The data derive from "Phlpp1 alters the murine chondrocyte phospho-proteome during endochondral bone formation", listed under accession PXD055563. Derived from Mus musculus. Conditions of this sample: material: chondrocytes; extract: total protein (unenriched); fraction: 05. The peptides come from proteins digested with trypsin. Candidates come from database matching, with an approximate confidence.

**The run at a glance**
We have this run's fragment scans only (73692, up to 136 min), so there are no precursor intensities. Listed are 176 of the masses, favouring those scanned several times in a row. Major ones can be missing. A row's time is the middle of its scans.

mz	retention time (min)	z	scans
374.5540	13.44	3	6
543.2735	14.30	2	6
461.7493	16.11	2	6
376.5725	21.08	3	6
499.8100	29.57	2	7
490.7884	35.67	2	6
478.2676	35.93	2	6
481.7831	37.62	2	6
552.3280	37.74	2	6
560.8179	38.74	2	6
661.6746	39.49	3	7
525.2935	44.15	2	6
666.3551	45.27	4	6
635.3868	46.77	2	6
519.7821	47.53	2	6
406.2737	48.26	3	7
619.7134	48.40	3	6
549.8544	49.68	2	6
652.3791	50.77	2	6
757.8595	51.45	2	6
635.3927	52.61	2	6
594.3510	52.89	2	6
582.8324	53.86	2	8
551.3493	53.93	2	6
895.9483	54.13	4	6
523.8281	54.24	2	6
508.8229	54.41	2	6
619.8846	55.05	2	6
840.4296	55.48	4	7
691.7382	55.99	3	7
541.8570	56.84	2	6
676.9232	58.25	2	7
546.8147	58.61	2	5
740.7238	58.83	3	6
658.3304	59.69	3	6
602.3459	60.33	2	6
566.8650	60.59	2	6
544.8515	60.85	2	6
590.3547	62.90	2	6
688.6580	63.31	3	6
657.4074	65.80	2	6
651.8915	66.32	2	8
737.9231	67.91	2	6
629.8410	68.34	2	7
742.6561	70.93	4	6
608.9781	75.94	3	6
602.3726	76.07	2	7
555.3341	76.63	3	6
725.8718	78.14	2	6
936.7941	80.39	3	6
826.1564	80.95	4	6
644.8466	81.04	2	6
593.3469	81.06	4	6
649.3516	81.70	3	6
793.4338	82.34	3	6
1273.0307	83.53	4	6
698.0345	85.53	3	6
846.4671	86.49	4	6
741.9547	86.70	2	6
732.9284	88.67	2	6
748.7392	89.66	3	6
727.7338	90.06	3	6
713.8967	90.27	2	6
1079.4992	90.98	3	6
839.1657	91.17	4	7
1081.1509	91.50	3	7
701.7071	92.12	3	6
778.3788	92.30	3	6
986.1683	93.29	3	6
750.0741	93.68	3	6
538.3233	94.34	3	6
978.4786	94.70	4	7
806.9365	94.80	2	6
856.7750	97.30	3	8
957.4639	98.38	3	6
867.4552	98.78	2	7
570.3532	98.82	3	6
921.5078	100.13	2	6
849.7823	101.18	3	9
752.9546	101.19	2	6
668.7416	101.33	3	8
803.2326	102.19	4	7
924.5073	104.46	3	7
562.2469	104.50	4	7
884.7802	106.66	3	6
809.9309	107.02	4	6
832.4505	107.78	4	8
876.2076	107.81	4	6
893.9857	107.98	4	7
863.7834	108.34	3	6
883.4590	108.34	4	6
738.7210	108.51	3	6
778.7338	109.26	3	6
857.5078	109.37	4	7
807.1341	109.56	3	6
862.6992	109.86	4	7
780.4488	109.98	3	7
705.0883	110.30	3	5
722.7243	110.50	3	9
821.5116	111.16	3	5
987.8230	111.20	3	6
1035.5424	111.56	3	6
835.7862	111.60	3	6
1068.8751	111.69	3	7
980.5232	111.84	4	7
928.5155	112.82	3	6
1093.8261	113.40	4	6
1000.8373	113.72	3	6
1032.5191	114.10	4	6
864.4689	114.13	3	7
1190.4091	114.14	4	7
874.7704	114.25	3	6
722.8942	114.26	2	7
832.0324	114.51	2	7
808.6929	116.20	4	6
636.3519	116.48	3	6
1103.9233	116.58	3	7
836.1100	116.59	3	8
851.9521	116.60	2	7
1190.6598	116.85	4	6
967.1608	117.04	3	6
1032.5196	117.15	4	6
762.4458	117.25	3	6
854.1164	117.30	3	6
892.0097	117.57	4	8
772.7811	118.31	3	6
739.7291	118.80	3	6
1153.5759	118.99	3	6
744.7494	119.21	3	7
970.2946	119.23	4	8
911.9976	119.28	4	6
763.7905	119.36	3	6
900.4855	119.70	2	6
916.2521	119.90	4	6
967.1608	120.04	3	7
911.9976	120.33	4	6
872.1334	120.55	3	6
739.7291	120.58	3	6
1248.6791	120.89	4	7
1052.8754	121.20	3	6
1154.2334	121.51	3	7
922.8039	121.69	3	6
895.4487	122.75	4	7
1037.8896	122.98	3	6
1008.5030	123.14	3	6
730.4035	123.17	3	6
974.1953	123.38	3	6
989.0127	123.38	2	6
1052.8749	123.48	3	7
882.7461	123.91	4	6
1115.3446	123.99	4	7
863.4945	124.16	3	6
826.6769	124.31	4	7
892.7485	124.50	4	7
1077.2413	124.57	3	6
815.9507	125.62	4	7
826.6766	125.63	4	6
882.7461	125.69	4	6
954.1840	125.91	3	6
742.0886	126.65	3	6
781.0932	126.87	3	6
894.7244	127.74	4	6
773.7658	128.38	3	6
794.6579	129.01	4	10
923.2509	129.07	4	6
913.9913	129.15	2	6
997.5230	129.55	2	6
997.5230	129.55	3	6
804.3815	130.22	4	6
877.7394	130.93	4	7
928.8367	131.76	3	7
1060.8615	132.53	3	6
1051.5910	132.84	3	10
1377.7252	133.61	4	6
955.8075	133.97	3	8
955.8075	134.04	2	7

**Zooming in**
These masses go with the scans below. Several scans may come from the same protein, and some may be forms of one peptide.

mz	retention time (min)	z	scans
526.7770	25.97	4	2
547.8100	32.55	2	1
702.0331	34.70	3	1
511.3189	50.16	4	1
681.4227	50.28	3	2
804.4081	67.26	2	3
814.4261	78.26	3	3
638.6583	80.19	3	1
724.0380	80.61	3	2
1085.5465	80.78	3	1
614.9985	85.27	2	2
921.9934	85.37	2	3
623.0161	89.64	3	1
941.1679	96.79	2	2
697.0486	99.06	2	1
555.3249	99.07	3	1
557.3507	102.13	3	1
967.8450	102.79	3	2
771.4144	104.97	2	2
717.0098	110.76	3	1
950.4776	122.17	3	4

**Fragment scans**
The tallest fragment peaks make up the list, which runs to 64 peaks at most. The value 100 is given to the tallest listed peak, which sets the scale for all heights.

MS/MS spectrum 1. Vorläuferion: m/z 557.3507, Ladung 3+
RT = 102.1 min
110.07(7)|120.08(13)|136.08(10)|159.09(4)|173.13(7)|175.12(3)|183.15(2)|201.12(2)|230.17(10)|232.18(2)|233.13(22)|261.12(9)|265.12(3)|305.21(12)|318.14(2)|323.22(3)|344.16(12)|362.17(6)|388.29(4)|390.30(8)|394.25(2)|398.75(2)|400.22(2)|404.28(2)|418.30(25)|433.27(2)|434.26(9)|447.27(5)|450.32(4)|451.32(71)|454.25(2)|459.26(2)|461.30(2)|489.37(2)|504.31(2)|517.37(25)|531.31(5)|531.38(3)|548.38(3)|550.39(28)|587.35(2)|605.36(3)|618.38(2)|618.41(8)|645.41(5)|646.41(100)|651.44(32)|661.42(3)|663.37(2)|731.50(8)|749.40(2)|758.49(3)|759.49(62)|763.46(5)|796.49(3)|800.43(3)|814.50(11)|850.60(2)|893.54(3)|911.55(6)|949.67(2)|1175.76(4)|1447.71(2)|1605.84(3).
Identified fragments: y1 +K[+304.2071] 451.32, y2 +V 550.39, y3 +T 651.44, y4 +Y 814.50, y5 +P 911.55, b1 +[+304.2071]-L 418.30, b2 +V 517.37, b3 +E 646.41, b4 +L 759.49, y4-H2O 796.49, y4-H2O²⁺ 398.75, y5-H2O 893.54, y5-H2O²⁺ 447.27, y6-NH3²⁺ 504.31, a1 390.30, a2 489.37, a3 618.41, a4 731.50, internal TV-CO 173.13, internal TV 201.12, internal PY-CO 233.13, internal PY 261.12, internal YT 265.12, internal PYT-H2O 344.16, internal PYT 362.17, imm(Y) 136.08, intact tag 305.21
Proposed sequence: [+304.2071]-LVELPYTVK[+304.2071]
Certainty: 99%
Source protein: tRNA N6-adenosine threonylcarbamoyltransferase (Osgep, Q8BWU5)

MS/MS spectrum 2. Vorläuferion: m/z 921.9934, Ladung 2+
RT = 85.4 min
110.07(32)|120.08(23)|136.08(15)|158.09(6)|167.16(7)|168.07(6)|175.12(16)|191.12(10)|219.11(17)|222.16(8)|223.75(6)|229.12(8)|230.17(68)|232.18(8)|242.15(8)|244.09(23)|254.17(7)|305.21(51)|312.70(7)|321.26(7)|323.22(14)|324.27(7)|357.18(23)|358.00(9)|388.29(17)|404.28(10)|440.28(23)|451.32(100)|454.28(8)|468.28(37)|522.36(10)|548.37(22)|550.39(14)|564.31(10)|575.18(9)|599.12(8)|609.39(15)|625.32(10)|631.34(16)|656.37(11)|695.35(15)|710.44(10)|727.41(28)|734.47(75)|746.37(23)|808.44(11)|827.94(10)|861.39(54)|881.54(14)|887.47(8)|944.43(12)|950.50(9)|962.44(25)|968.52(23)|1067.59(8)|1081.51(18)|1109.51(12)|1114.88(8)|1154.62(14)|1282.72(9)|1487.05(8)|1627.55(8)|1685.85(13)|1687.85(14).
Identified fragments: y1 +K[+304.2071] 451.32, y2 +V 550.39, y4 +PS 734.47, y5 +F 881.54, b1 +[+304.2071]-Y 468.28, b2 +Y 631.34, b3 +D 746.37, b4 +D 861.39, b5 +T 962.44, b6 +F 1109.51, b5-H2O 944.43, a1 440.28, a6 1081.51, imm(F) 120.08, imm(Y) 136.08, intact tag 305.21
Proposed sequence: [+304.2071]-YYDDTFPSVK[+304.2071]
Certainty: 99%
Source protein: Coatomer subunit zeta-2 (Copz2, Q9JHH9)

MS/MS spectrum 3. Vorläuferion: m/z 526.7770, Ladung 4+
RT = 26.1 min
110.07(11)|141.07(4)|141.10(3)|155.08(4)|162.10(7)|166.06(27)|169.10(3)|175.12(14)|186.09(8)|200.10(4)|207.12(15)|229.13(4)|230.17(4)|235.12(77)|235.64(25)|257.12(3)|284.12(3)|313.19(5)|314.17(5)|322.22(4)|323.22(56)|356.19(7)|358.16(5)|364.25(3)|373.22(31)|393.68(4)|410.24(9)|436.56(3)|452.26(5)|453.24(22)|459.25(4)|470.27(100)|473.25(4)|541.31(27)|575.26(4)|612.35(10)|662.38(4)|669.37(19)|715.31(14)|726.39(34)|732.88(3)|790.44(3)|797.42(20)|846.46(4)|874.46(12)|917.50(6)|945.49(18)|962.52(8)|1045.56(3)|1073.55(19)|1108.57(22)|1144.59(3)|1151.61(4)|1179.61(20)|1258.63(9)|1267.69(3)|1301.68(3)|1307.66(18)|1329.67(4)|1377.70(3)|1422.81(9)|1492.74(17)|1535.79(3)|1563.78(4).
Identified fragments: y1 +R 175.12, y3 +PT 373.22, y4 +P 470.27, y4²⁺ 235.64, y5 +A 541.31, y6 +A 612.35, y7 +G 669.37, y8 +G 726.39, y9 +A 797.42, b9 1108.57, b10 +A 1179.61, b11 +Q 1307.66, b14 +AGG 1492.74, b15 +A 1563.78, y3-NH3 356.19, y4-H2O 452.26, y4-NH3 453.24, a10 1151.61, a15 1535.79, internal AP-CO 141.10, internal PG 155.08, internal AP 169.10, internal AGG 186.09, internal AQ 200.10, internal HP-CO 207.12, internal HP 235.12, internal QAG 257.12, internal PGE 284.12, imm(H) 110.07
Proposed sequence: [+304.2071]-PHPGEGASAAQAGGAAPPTR
Certainty: 99%
Source protein: Coatomer subunit zeta-2 (Copz2, Q9JHH9)

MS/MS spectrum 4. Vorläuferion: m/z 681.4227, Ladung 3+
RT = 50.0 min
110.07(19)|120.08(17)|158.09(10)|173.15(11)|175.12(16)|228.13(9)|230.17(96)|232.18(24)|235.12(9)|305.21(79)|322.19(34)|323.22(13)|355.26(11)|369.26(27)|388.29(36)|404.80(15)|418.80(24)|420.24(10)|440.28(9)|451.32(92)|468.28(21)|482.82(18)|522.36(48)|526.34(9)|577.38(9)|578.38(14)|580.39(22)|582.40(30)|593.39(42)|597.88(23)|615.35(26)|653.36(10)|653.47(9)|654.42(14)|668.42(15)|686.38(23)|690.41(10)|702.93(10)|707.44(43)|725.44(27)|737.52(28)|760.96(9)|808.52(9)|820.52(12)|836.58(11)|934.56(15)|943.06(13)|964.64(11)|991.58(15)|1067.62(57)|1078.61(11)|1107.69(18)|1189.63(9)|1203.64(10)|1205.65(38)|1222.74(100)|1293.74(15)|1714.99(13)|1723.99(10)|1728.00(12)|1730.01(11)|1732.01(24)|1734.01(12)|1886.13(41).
Identified fragments: y1 +K[+304.2071] 451.32, y2 +A 522.36, y3 +A 593.39, y4 +N 707.44, y5 +I 820.52, y6 +N 934.56, y7 +G 991.58, y8 +S 1078.61, b1 +[+304.2071]-K[+304.2071] 737.52, b1²⁺ 369.26, b2 +V 836.58, b2²⁺ 418.80, b3 +Q 964.64, b3²⁺ 482.82, b4²⁺ +S 526.34, b6 +GN 1222.74, b7²⁺ +I 668.42, b8²⁺ +N 725.44, b9²⁺ +A 760.96, y4-NH3 690.41, intact tag 305.21
Proposed sequence: [+304.2071]-K[+304.2071]VQSGNINAAK[+304.2071]
Certainty: 99%
Source protein: T-complex protein 1 subunit gamma (Cct3, P80318)

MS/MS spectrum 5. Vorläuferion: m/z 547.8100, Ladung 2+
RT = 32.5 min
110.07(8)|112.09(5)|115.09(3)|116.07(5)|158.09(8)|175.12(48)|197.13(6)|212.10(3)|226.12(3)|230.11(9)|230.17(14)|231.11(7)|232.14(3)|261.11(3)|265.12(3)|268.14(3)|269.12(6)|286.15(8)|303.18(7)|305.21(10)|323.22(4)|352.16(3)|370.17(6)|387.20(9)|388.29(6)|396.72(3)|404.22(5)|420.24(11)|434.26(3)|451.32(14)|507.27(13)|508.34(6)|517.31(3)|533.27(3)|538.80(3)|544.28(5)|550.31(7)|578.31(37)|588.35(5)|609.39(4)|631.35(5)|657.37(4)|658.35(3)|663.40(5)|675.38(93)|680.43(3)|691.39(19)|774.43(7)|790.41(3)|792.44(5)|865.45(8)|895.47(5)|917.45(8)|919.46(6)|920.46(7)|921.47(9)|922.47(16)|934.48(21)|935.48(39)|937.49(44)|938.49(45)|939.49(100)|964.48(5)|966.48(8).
Identified fragments: y1 +R 175.12, y2 +Q 303.18, y3 +T 404.22, y4 +I 517.31, y5 +A 588.35, y6 +S 675.38, b1 +[+304.2071]-D 420.24, b2 +S 507.27, b3 +A 578.31, b4 +I 691.39, b5 +T 792.44, y1-NH3 158.09, y2-NH3 286.15, y3-NH3 387.20, y6-H2O 657.37, y6-NH3 658.35, b5-H2O 774.43, a3 550.31, a4 663.40, prec-H2O²⁺ 538.80, imm(R-NH3) 112.09, intact tag 305.21
Proposed sequence: [+304.2071]-DSAITQR
Certainty: 99%
Source protein: tRNA N6-adenosine threonylcarbamoyltransferase (Osgep, Q8BWU5)

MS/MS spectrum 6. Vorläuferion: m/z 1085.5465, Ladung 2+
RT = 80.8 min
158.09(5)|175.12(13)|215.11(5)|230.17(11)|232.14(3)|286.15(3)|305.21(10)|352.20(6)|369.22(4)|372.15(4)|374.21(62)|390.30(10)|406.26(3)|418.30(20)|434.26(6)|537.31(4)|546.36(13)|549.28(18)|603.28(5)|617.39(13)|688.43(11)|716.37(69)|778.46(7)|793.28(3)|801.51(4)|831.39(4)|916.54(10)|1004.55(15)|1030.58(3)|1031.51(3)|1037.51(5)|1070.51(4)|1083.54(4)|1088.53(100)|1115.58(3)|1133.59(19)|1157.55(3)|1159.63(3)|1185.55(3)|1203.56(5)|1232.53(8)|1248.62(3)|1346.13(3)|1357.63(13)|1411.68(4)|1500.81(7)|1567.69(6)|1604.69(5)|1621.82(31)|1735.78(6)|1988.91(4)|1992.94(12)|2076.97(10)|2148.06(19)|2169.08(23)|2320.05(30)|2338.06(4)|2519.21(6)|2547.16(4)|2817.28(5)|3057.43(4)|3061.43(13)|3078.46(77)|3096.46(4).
Identified fragments: y1 +R 175.12, y3 +PP 369.22, y5 +PA 537.31, y8 +GLA 778.46, y10 +PE 1004.55, y11 +E 1133.59, y12 +D 1248.62, y13 +Y 1411.68, y15 +PI 1621.82, b1 +[+304.2071]-E 434.26, b2 +D 549.28, b6 1037.51, y1-NH3 158.09, y3-NH3 352.20, y11-H2O 1115.58, a1 406.26, intact tag 305.21
Proposed sequence: [+304.2071]-EDPIYDEPEGLAPAPPR
Certainty: 90%
Source protein: Docking protein 1 (Dok1, P97465)

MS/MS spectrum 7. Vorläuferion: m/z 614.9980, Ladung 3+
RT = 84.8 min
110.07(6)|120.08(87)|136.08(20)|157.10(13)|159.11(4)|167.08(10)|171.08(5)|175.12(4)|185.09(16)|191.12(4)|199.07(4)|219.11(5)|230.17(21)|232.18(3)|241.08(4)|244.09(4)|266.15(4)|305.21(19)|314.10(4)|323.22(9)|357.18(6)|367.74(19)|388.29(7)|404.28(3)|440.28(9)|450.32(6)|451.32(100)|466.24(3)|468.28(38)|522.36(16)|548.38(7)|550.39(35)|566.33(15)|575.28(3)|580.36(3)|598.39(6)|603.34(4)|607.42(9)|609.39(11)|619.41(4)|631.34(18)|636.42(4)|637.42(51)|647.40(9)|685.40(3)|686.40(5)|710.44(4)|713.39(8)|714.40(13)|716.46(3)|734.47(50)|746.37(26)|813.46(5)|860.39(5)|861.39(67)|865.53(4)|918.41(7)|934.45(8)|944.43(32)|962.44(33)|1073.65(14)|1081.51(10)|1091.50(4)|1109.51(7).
Same neutral mass as scan 2, at another charge. The peaks in common include scan 2's b2, b3, b4, b5, b6, y1, y2 and y4.
Identified fragments: y1 +K[+304.2071] 451.32, y2 +V 550.39, y3 +S 637.42, y4 +P 734.47, y4²⁺ 367.74, b1 +[+304.2071]-Y 468.28, b2 +Y 631.34, b3 +D 746.37, b4 +D 861.39, b5 +T 962.44, b6 +F 1109.51, y3-H2O 619.41, y4-H2O 716.46, b5-H2O 944.43, b6-H2O 1091.50, a1 440.28, a2 603.34, a5 934.45, a6 1081.51, internal PS-CO 157.10, internal PS-H2O 167.08, internal PS 185.09, imm(F) 120.08, imm(Y) 136.08, intact tag 305.21
Proposed sequence: [+304.2071]-YYDDTFPSVK[+304.2071]
Certainty: 99%
Source protein: Coatomer subunit zeta-2 (Copz2, Q9JHH9)

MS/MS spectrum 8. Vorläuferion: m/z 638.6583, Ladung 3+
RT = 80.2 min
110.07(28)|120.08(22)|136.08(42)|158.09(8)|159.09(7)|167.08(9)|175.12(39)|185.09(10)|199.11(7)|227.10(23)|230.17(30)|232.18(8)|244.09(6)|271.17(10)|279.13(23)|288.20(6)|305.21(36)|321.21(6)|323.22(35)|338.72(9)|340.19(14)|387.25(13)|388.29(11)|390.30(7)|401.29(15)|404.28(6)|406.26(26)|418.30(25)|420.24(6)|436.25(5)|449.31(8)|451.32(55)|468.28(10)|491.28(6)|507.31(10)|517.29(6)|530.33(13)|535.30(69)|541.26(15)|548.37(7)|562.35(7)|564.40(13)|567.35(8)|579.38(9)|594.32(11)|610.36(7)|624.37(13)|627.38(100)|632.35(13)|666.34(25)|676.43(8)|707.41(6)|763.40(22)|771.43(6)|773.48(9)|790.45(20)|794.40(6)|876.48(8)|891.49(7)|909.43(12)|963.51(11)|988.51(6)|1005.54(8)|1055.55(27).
Identified fragments: y1 +R 175.12, y2 +L 288.20, y3 +I 401.29, y4 +E 530.33, y5 +P 627.38, y6 +Y 790.45, y7 +T 891.49, y8 +N 1005.54, b1 +[+304.2071]-T 406.26, b2 +E 535.30, b3 +M 666.34, b4 +Q 794.40, b5 +D 909.43, y1-NH3 158.09, y2-NH3 271.17, y5-NH3 610.36, y8-NH3 988.51, b2-H2O 517.29, a2 507.31, internal PE-CO 199.11, internal PE 227.10, internal QD 244.09, internal PEI 340.19, imm(Y) 136.08, intact tag 305.21
Proposed sequence: [+304.2071]-TEMQDNTYPEILR
Certainty: 99%
Source protein: ATP-dependent RNA helicase DHX15 (Dhx15, O35286)

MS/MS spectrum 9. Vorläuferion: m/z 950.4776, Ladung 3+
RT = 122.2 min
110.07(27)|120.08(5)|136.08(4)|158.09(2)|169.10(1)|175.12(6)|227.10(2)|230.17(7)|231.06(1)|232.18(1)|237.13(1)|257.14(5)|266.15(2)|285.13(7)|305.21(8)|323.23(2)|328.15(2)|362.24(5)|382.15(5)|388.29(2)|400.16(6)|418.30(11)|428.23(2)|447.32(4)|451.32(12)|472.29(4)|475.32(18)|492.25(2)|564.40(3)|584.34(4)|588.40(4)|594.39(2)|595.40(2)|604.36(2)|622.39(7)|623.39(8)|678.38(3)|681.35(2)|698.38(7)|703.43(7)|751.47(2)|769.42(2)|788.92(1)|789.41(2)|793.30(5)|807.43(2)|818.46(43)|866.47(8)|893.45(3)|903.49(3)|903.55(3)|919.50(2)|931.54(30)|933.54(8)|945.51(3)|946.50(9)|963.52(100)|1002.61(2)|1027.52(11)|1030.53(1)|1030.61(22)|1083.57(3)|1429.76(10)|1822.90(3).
Identified fragments: y1 +R 175.12, y9 1027.52, b1 +[+304.2071]-L 418.30, b2 +G 475.32, b3 +I 588.40, b4 +D 703.43, b5 +D 818.46, b6 +L 931.54, b7 +V 1030.61, b8²⁺ +H 584.34, b10 +FD 1429.76, b11²⁺ +F 788.92, b13 +MD 1822.90, y1-NH3 158.09, y4-CH4SO 472.29, y6-CH4SO 698.38, y7-CH4SO 769.42, y8-CH4SO 866.47, y9-CH4SO 963.52, a2 447.32, a6 903.55, a7 1002.61, internal PA 169.10, internal PE 227.10, internal DD 231.06, internal VH 237.13, internal HF-CO 257.14, internal PPA 266.15, internal HF 285.13, internal PET 328.15, internal HFD 400.16, internal PPAPE 492.25, imm(H) 110.07, imm(F) 120.08, intact tag 305.21
Proposed sequence: [+304.2071]-LGIDDLVHFDFMDPPAPETLM[+15.9949]R
Certainty: 98%
Source protein: ATP-dependent RNA helicase DHX15 (Dhx15, O35286)

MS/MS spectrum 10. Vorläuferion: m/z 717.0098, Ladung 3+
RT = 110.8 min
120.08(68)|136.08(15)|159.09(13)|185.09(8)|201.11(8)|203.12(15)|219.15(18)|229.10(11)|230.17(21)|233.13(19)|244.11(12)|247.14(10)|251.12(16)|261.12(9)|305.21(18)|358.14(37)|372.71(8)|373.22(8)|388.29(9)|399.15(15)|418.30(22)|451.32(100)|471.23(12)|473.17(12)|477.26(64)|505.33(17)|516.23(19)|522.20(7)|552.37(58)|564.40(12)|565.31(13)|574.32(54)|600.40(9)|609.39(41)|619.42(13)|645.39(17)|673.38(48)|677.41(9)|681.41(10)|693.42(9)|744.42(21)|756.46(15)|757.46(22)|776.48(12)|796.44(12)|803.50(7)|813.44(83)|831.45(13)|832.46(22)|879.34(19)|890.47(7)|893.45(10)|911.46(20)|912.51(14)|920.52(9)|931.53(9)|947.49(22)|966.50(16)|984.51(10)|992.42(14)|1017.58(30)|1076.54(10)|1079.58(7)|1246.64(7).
Identified fragments: y1 +K[+304.2071] 451.32, y2 +T 552.37, y3 +E 681.41, y4 +D 796.44, y5 +D 911.46, b4 522.20, b7 +PME 879.34, b8 +I 992.42, y5-H2O 893.45, a2 251.12, internal PME 358.14, internal PMEI 471.23, internal DPME 473.17, imm(F) 120.08, intact tag 305.21
Proposed sequence: FMQDPMEIFVDDETK[+304.2071]
Certainty: 99%
Source protein: Spliceosome RNA helicase Ddx39b (Ddx39b, Q9Z1N5)

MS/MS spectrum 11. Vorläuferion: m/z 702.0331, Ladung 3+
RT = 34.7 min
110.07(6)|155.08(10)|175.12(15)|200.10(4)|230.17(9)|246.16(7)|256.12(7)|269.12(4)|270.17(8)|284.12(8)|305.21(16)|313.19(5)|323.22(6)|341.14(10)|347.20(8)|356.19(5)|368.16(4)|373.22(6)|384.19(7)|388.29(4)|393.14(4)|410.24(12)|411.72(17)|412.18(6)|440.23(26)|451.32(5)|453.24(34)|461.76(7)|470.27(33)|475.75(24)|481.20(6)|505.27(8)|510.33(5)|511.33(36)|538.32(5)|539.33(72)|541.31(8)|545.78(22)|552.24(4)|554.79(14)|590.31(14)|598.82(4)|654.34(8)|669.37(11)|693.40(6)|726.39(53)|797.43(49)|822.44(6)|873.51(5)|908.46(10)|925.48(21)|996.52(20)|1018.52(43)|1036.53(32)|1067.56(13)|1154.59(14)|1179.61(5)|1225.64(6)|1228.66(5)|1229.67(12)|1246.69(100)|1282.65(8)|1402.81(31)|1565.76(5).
The same neutral mass as scan 3, at another charge, but 9 min later. The peaks in common include scan 3's b10, y1, y3, y4, y5, y7, y8 and y9.
Identified fragments: y1 +R 175.12, y3 +PT 373.22, y4 +P 470.27, y5 +A 541.31, y7 +GA 669.37, y8 +G 726.39, y9 +A 797.43, y10 +Q 925.48, y11 +A 996.52, y12 +A 1067.56, y13 +S 1154.59, y14 +A 1225.64, y15 +G 1282.65, y18 +PGE 1565.76, b2 +[+304.2071]-PH 539.33, b2²⁺ 270.17, b4 +PG 693.40, b4²⁺ 347.20, b5 +E 822.44, b5²⁺ 411.72, b6²⁺ +G 440.23, b7²⁺ +A 475.75, b9²⁺ +SA 554.79, b10 +A 1179.61, b10²⁺ 590.31, b11²⁺ +Q 654.34, y3-NH3 356.19, y4-NH3 453.24, y10-NH3 908.46, b9-H2O²⁺ 545.78, a2 511.33, internal PG 155.08, internal AQ 200.10, internal PGE 284.12, internal PGEG 341.14, internal PGEGA 412.18, imm(H) 110.07, intact tag 305.21
Proposed sequence: [+304.2071]-PHPGEGASAAQAGGAAPPTR
Certainty: 99%
Source protein: Coatomer subunit zeta-2 (Copz2, Q9JHH9)

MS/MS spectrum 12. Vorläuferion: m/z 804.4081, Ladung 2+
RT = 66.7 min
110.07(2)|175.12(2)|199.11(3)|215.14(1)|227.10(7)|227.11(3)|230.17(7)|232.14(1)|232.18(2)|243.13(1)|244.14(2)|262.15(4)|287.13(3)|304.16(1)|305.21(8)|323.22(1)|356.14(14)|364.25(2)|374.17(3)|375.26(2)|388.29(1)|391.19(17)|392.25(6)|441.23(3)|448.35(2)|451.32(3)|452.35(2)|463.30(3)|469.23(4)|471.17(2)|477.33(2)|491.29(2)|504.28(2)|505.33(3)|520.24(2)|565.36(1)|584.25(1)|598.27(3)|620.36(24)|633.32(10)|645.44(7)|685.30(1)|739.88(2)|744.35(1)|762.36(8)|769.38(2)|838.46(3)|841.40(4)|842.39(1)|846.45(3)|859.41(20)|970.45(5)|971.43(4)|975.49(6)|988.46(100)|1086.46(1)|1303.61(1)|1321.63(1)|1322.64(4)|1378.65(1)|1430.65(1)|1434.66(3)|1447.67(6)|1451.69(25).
Identified fragments: y2 +RE 304.16, y3 +S 391.19, y4 +E 520.24, b1 +[+304.2071]-S 392.25, b2 +I 505.33, y2-NH3 287.13, y3-NH3 374.17, y9-NH3 1086.46, a1 364.25, a2 477.33, intact tag 305.21
Proposed sequence: [+304.2071]-SIEPEEVESRE
Certainty: 90%
Source protein: Envelope protein (A0A0A0U6W1)

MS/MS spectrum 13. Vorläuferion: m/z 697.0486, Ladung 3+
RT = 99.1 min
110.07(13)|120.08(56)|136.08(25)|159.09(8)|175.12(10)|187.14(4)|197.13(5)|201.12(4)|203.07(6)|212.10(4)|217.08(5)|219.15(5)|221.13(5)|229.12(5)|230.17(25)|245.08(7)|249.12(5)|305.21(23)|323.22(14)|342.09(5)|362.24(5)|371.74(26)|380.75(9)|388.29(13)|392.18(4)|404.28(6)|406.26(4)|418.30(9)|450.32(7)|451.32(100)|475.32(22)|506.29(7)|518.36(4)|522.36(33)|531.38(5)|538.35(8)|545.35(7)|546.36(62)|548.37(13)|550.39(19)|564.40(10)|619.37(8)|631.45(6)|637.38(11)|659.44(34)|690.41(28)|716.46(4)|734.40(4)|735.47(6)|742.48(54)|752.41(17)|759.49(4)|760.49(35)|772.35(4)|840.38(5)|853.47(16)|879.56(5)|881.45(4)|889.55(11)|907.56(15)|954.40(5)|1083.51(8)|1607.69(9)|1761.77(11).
Identified fragments: y1 +K[+304.2071] 451.32, y2 +A 522.36, y3 +D 637.38, y4 +N[+0.9840] 752.41, y5 +E 881.45, y7 +SD 1083.51, b1 +[+304.2071]-G 362.24, b2 +L 475.32, b3 +A 546.36, b4 +I 659.44, b5 +T 760.49, b6 +F 907.56, y3-H2O 619.37, y4-H2O 734.40, b5-H2O 742.48, b6-H2O 889.55, a3 518.36, a4 631.45, a6 879.56, internal SD 203.07, internal DE-CO 217.08, internal TF-CO 221.13, internal DE 245.08, internal TF 249.12, imm(F) 120.08, intact tag 305.21
Proposed sequence: [+304.2071]-GLAITFVSDEN[+0.9840]DAK[+304.2071]
Certainty: 99%
Source protein: Spliceosome RNA helicase Ddx39b (Ddx39b, Q9Z1N5)

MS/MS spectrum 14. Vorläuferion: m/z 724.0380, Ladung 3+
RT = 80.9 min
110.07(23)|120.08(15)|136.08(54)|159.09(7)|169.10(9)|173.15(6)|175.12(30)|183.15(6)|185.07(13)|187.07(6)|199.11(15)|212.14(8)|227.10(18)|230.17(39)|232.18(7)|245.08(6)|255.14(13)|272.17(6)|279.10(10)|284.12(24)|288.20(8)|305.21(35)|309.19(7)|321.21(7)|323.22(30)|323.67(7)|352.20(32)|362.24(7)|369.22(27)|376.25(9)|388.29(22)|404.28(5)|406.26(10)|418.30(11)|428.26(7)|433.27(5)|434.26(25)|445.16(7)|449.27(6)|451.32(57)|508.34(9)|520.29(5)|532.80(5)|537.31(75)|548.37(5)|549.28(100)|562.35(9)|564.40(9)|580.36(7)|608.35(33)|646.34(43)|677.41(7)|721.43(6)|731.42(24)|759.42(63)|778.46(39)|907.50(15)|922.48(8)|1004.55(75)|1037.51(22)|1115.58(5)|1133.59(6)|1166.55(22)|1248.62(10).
The same neutral mass as scan 6, at another charge and at about the same time. The peaks in common include that scan's b6, y1, y3, y5, y8, y10, y11 and y12.
Identified fragments: y1 +R 175.12, y2 +P 272.17, y3 +P 369.22, y5 +PA 537.31, y6 +A 608.35, y7 +L 721.43, y8 +G 778.46, y9 +E 907.50, y10 +P 1004.55, y11 +E 1133.59, y12 +D 1248.62, b1 +[+304.2071]-E 434.26, b2 +D 549.28, b3 +P 646.34, b4 +I 759.42, b5 +Y 922.48, b6 +D 1037.51, b7 +E 1166.55, y2-NH3 255.14, y3-NH3 352.20, y5-NH3 520.29, y11-H2O 1115.58, a1 406.26, a4 731.42, internal AP 169.10, internal EG 187.07, internal EP-CO 199.11, internal EP 227.10, internal DE 245.08, internal YD 279.10, internal PEG 284.12, imm(Y) 136.08, intact tag 305.21
Proposed sequence: [+304.2071]-EDPIYDEPEGLAPAPPR
Certainty: 99%
Source protein: Docking protein 1 (Dok1, P97465)

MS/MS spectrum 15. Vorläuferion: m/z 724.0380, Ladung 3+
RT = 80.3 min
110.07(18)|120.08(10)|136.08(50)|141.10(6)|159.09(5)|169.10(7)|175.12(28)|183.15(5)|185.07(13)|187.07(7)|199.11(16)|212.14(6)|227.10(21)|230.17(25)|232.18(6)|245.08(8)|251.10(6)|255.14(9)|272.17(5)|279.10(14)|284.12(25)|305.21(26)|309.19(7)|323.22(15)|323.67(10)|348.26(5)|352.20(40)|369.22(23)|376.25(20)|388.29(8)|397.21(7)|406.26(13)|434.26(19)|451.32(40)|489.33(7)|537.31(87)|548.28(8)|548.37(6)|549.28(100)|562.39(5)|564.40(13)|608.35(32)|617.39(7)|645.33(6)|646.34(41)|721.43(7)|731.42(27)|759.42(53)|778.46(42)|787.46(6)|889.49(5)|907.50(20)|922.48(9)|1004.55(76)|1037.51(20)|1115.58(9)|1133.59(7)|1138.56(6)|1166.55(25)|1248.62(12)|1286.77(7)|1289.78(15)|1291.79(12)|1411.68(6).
Same precursor as scan 14. The peaks in common include scan 14's y5, y6, y7, y8, y9, y10, y11 and y12.
Identified fragments: y1 +R 175.12, y2 +P 272.17, y3 +P 369.22, y5 +PA 537.31, y6 +A 608.35, y7 +L 721.43, y8 +G 778.46, y9 +E 907.50, y10 +P 1004.55, y11 +E 1133.59, y12 +D 1248.62, y13 +Y 1411.68, b1 +[+304.2071]-E 434.26, b2 +D 549.28, b3 +P 646.34, b4 +I 759.42, b5 +Y 922.48, b6 +D 1037.51, b7 +E 1166.55, y2-NH3 255.14, y3-NH3 352.20, y9-H2O 889.49, y11-H2O 1115.58, a1 406.26, a4 731.42, a7 1138.56, internal AP-CO 141.10, internal AP 169.10, internal EG 187.07, internal EP-CO 199.11, internal EP 227.10, internal DE 245.08, internal YD-CO 251.10, internal YD 279.10, internal PEG 284.12, internal PEGL 397.21, imm(Y) 136.08, intact tag 305.21
Proposed sequence: [+304.2071]-EDPIYDEPEGLAPAPPR
Certainty: 99%
Source protein: Docking protein 1 (Dok1, P97465)

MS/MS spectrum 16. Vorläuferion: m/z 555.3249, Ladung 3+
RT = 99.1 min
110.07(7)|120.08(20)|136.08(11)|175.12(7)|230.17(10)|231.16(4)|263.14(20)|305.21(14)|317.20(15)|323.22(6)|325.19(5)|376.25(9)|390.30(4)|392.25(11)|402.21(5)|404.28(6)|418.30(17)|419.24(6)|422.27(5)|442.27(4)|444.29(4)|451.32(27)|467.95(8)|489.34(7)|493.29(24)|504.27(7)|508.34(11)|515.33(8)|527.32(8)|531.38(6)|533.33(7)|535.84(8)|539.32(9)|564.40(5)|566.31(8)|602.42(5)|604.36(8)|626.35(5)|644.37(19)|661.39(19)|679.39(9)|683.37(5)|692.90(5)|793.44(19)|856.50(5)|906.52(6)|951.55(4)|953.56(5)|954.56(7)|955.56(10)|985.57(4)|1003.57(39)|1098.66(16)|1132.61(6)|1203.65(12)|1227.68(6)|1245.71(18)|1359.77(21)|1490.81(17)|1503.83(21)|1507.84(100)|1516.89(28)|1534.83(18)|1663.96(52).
Identified fragments: y2 +PF 263.14, y3 +R 419.24, y4 +F 566.31, y5 +L 679.39, y6 +N 793.44, y7 +L 906.52, y8 +P 1003.57, y9 +E 1132.61, y10 +A 1203.65, b1²⁺ +[+304.2071]-R 231.16, b3 +AE 661.39, b6 +PLN 985.57, b6²⁺ 493.29, b7 +L 1098.66, y3-NH3 402.21, b2-NH3 515.33, b3-NH3 644.37, b9-NH3²⁺ 692.90, prec 1663.96, internal PLN 325.19, imm(F) 120.08, intact tag 305.21
Proposed sequence: [+304.2071]-RAEPLNLFRPF
Certainty: 99%
Source protein: Inositol 1,4,5-trisphosphate receptor-interacting protein (Itprip, Q3TNL8)

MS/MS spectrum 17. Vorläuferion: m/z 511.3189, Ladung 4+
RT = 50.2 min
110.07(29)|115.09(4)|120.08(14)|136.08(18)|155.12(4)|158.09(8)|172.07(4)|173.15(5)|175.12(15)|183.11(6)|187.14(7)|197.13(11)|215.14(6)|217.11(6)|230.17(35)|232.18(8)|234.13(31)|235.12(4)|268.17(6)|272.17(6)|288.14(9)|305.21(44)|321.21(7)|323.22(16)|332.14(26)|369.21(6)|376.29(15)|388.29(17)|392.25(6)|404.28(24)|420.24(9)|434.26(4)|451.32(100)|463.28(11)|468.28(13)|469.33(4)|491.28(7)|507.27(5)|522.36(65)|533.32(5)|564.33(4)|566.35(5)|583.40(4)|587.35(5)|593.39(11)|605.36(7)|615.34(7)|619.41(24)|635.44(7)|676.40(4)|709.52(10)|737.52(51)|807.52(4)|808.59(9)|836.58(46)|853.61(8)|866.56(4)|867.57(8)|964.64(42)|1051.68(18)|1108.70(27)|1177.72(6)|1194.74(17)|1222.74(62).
The same neutral mass as scan 4, in a different charge state and at about the same time. Recurring here: scan 4's b1, b2, b3, b6, y1, y2 and y3.
Identified fragments: y1 +K[+304.2071] 451.32, y2 +A 522.36, y3 +A 593.39, b1 +[+304.2071]-K[+304.2071] 737.52, b2 +V 836.58, b3 +Q 964.64, b4 +S 1051.68, b5 +G 1108.70, b6 +N 1222.74, a1 709.52, a2 808.59, a6 1194.74, internal GN 172.07, intact tag 305.21
Proposed sequence: [+304.2071]-K[+304.2071]VQSGNINAAK[+304.2071]
Certainty: 99%
Source protein: T-complex protein 1 subunit gamma (Cct3, P80318)

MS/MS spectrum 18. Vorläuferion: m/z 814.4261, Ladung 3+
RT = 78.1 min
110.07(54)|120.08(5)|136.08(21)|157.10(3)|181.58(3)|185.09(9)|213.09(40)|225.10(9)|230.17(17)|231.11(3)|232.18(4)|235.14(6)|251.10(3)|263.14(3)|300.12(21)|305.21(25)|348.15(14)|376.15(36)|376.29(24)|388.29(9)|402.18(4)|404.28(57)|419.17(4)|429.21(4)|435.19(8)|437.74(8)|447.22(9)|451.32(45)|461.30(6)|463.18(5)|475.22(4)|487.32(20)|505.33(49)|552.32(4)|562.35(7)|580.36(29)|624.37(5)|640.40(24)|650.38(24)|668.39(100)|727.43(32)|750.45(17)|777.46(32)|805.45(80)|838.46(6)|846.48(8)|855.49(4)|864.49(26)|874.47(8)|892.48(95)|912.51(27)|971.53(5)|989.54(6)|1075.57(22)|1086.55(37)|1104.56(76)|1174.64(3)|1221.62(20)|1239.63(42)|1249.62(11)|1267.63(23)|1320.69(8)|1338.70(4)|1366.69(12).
Identified fragments: y1 +K[+304.2071] 451.32, y2 +E 580.36, y3 +F 727.43, y4 +Q 855.49, y5 +G 912.51, y6 +Y 1075.57, y7 +V 1174.64, b1 +[+304.2071]-V 404.28, b2 +T 505.33, b3 +Y 668.39, b4 +H 805.45, b5 +S 892.48, b6 +P 989.54, b7 +D 1104.56, b8 +Y 1267.63, b9 +V 1366.69, y2-H2O 562.35, y4-NH3 838.46, b2-H2O 487.32, b3-H2O 650.38, b5-H2O 874.47, b5-H2O²⁺ 437.74, b6-H2O 971.53, b7-H2O 1086.55, b8-H2O 1249.62, a1 376.29, a3 640.40, a4 777.46, a5 864.49, a8 1239.63, a9 1338.70, internal SP-CO 157.10, internal SP 185.09, internal PD 213.09, internal HS 225.10, internal YV-CO 235.14, internal YV 263.14, internal SPD 300.12, internal PDY 376.15, internal TYH 402.18, internal SPDY 463.18, internal PDYV 475.22, imm(H) 110.07, imm(F) 120.08, imm(Y) 136.08, intact tag 305.21
Proposed sequence: [+304.2071]-VTYHSPDYVYGQFEK[+304.2071]
Certainty: 99%
Source protein: Envelope protein (A0A0A0U6W1)

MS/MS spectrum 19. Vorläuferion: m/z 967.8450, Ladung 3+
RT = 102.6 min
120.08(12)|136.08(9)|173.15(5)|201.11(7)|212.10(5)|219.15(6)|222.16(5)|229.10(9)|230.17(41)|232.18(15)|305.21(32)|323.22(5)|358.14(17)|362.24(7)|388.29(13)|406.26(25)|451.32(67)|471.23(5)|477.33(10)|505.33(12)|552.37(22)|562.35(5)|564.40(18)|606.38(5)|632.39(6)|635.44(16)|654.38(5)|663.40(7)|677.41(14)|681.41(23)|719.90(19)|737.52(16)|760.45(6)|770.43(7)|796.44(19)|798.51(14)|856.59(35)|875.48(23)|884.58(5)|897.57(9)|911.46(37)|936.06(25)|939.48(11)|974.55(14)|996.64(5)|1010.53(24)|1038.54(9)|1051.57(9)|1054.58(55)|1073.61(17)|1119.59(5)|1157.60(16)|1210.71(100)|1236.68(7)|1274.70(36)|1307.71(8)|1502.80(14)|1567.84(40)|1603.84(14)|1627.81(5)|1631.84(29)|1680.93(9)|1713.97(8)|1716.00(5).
Relative to scan 10, the neutral mass is about 752.51 Da heavier. Shared peaks include that scan's y1, y2, y3, y4 and y5. Shifted by that mass: scan 10's b4 to 1274.70 (b5 here), b7 to 1631.84 (b8 here).
Identified fragments: y1 +K[+304.2071] 451.32, y2 +T 552.37, y3 +E 681.41, y4 +D 796.44, y5 +D 911.46, y6 +V 1010.53, y7 +F 1157.60, y11 1627.81, b1 +[+304.2071]-K[+304.2071] 737.52, b2 +F 884.58, b5 +M[+15.9949]QD 1274.70, b7 +PM 1502.80, b8 +E 1631.84, y3-H2O 663.40, b5-CH4SO 1210.71, b8-CH4SO 1567.84, b9-CH4SO 1680.93, a2 856.59, a8 1603.84, internal PME 358.14, internal PMEI 471.23, imm(F) 120.08, intact tag 305.21
Proposed sequence: [+304.2071]-K[+304.2071]FM[+15.9949]QDPMEIFVDDETK[+304.2071]
Certainty: 99%
Source protein: Spliceosome RNA helicase Ddx39b (Ddx39b, Q9Z1N5)

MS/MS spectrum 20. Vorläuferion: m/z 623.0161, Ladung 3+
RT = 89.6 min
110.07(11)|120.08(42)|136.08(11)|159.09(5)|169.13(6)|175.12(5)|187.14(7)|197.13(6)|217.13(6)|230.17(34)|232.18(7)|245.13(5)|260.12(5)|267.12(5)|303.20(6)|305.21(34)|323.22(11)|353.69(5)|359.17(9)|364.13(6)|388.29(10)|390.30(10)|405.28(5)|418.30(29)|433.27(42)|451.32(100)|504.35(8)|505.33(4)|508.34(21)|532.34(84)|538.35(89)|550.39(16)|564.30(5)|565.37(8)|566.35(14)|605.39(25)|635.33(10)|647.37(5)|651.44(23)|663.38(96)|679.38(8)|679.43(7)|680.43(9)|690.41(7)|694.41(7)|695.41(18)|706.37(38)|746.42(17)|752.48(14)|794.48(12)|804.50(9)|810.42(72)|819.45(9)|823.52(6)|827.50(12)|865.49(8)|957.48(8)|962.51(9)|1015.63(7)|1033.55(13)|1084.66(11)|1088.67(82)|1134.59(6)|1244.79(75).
Identified fragments: y1 +K[+304.2071] 451.32, y2 +S 538.35, y3 +L 651.44, y4 +T 752.48, y5 +A 823.52, b1 +[+304.2071]-Q 433.27, b2 +V 532.34, b3 +M 663.38, b4 +M[+15.9949] 810.42, b5 +F 957.48, b4-CH4SO 746.42, a1 405.28, a2 504.35, internal SAT 260.12, imm(F) 120.08, intact tag 305.21
Proposed sequence: [+304.2071]-QVMM[+15.9949]FSATLSK[+304.2071]
Certainty: 95%
Close rivals: [+304.2071]-QVM[+15.9949]MFSATLSK[+304.2071] - 5%
The doubt is over which residue is modified.
Source protein: Spliceosome RNA helicase Ddx39b (Ddx39b, Q9Z1N5)

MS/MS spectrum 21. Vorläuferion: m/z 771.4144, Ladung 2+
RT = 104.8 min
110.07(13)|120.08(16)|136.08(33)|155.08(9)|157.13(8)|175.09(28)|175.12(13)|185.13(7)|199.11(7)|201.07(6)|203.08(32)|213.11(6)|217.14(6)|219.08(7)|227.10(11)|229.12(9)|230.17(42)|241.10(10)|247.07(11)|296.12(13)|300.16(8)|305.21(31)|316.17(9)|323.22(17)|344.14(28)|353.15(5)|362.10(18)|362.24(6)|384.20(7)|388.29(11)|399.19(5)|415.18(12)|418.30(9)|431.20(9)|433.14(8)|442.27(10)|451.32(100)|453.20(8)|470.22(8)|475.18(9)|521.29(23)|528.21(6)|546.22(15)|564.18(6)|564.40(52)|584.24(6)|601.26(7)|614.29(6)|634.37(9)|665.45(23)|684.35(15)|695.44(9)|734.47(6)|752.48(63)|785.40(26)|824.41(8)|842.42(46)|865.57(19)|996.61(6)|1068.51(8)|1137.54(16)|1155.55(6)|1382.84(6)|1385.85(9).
Identified fragments: y1 +K[+304.2071] 451.32, y2 +L 564.40, y3 +T 665.45, y4 +S 752.48, y5 +I 865.57, y6 +M 996.61, b2 +MA 203.08, b3 +L 316.17, b4 +D 431.20, b5 +D 546.22, y4-H2O 734.47, b5-H2O 528.21, a2 175.09, internal ALD 300.16, internal LDD 344.14, internal DDM 362.10, internal ALDD 415.18, internal LDDM 475.18, intact tag 305.21
Proposed sequence: MALDDMISTLK[+304.2071]
Certainty: 99%
Source protein: T-complex protein 1 subunit gamma (Cct3, P80318)

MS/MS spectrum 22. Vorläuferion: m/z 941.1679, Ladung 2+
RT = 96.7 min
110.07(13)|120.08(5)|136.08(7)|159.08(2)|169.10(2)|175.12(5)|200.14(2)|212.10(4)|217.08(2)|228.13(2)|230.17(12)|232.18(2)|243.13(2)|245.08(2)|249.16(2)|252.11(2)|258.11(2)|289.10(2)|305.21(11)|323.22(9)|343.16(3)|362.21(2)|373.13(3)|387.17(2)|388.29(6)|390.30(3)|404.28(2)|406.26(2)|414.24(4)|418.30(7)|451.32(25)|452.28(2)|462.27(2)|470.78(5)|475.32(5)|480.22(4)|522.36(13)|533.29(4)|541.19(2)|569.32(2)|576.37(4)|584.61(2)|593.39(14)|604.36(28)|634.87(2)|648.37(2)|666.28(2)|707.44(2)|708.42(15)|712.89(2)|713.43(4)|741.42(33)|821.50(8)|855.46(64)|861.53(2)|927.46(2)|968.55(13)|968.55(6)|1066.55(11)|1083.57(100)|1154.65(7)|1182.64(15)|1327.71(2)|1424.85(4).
Identified fragments: no assignments
Proposed sequence: not identified

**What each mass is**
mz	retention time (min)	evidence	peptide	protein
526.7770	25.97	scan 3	[+304.2071]-PHPGEGASAAQAGGAAPPTR	Copz2
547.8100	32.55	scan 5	[+304.2071]-DSAITQR	Osgep
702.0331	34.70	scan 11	[+304.2071]-PHPGEGASAAQAGGAAPPTR	Copz2
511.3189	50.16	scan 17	[+304.2071]-K[+304.2071]VQSGNINAAK[+304.2071]	Cct3
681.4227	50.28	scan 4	[+304.2071]-K[+304.2071]VQSGNINAAK[+304.2071]	Cct3
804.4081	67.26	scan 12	[+304.2071]-SIEPEEVESRE	Envelope protein (A0A0A0U6W1)
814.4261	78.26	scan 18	[+304.2071]-VTYHSPDYVYGQFEK[+304.2071]	Envelope protein (A0A0A0U6W1)
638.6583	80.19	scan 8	[+304.2071]-TEMQDNTYPEILR	Dhx15
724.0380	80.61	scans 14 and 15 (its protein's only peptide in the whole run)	[+304.2071]-EDPIYDEPEGLAPAPPR	Dok1 (rests on one peptide)
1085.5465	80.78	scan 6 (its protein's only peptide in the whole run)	[+304.2071]-EDPIYDEPEGLAPAPPR	Dok1 (rests on one peptide)
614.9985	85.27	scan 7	[+304.2071]-YYDDTFPSVK[+304.2071]	Copz2
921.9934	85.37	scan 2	[+304.2071]-YYDDTFPSVK[+304.2071]	Copz2
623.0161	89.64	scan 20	[+304.2071]-QVMM[+15.9949]FSATLSK[+304.2071] (site uncertain)	Ddx39b
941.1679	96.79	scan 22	unknown	-
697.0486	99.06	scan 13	[+304.2071]-GLAITFVSDEN[+0.9840]DAK[+304.2071]	Ddx39b
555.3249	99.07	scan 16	[+304.2071]-RAEPLNLFRPF	Itprip
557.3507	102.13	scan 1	[+304.2071]-LVELPYTVK[+304.2071]	Osgep
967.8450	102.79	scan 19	[+304.2071]-K[+304.2071]FM[+15.9949]QDPMEIFVDDETK[+304.2071]	Ddx39b
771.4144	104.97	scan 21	MALDDMISTLK[+304.2071]	Cct3
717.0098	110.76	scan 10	FMQDPMEIFVDDETK[+304.2071]	Ddx39b
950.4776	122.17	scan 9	[+304.2071]-LGIDDLVHFDFMDPPAPETLM[+15.9949]R	Dhx15

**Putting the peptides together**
- Scans 1 and 5: 2 peptides of tRNA N6-adenosine threonylcarbamoyltransferase (Osgep, Q8BWU5). These scans cover residues 190-198 and 317-323 of its 335 residues.
- Scans 2, 3, 7 and 11: 2 peptides of Coatomer subunit zeta-2 (Copz2, Q9JHH9). These scans cover residues 10-29 and 58-67 of its 205 residues.
- Scans 4, 17 and 21: 2 peptides of T-complex protein 1 subunit gamma (Cct3, P80318). These scans cover residues 21-31 and 128-138 of its 545 residues.
- Scans 8 and 9: 2 peptides of ATP-dependent RNA helicase DHX15 (Dhx15, O35286). These scans cover residues 492-504 and 517-538 of its 795 residues.
- Scans 10, 13, 19 and 20: 4 peptides of Spliceosome RNA helicase Ddx39b (Ddx39b, Q9Z1N5). These scans cover residues 223-233, 241-256 and 385-398 of its 428 residues.
- Scans 12 and 18: 2 peptides of Envelope protein (A0A0A0U6W1). These scans cover residues 423-437 and 634-644 of its 644 residues.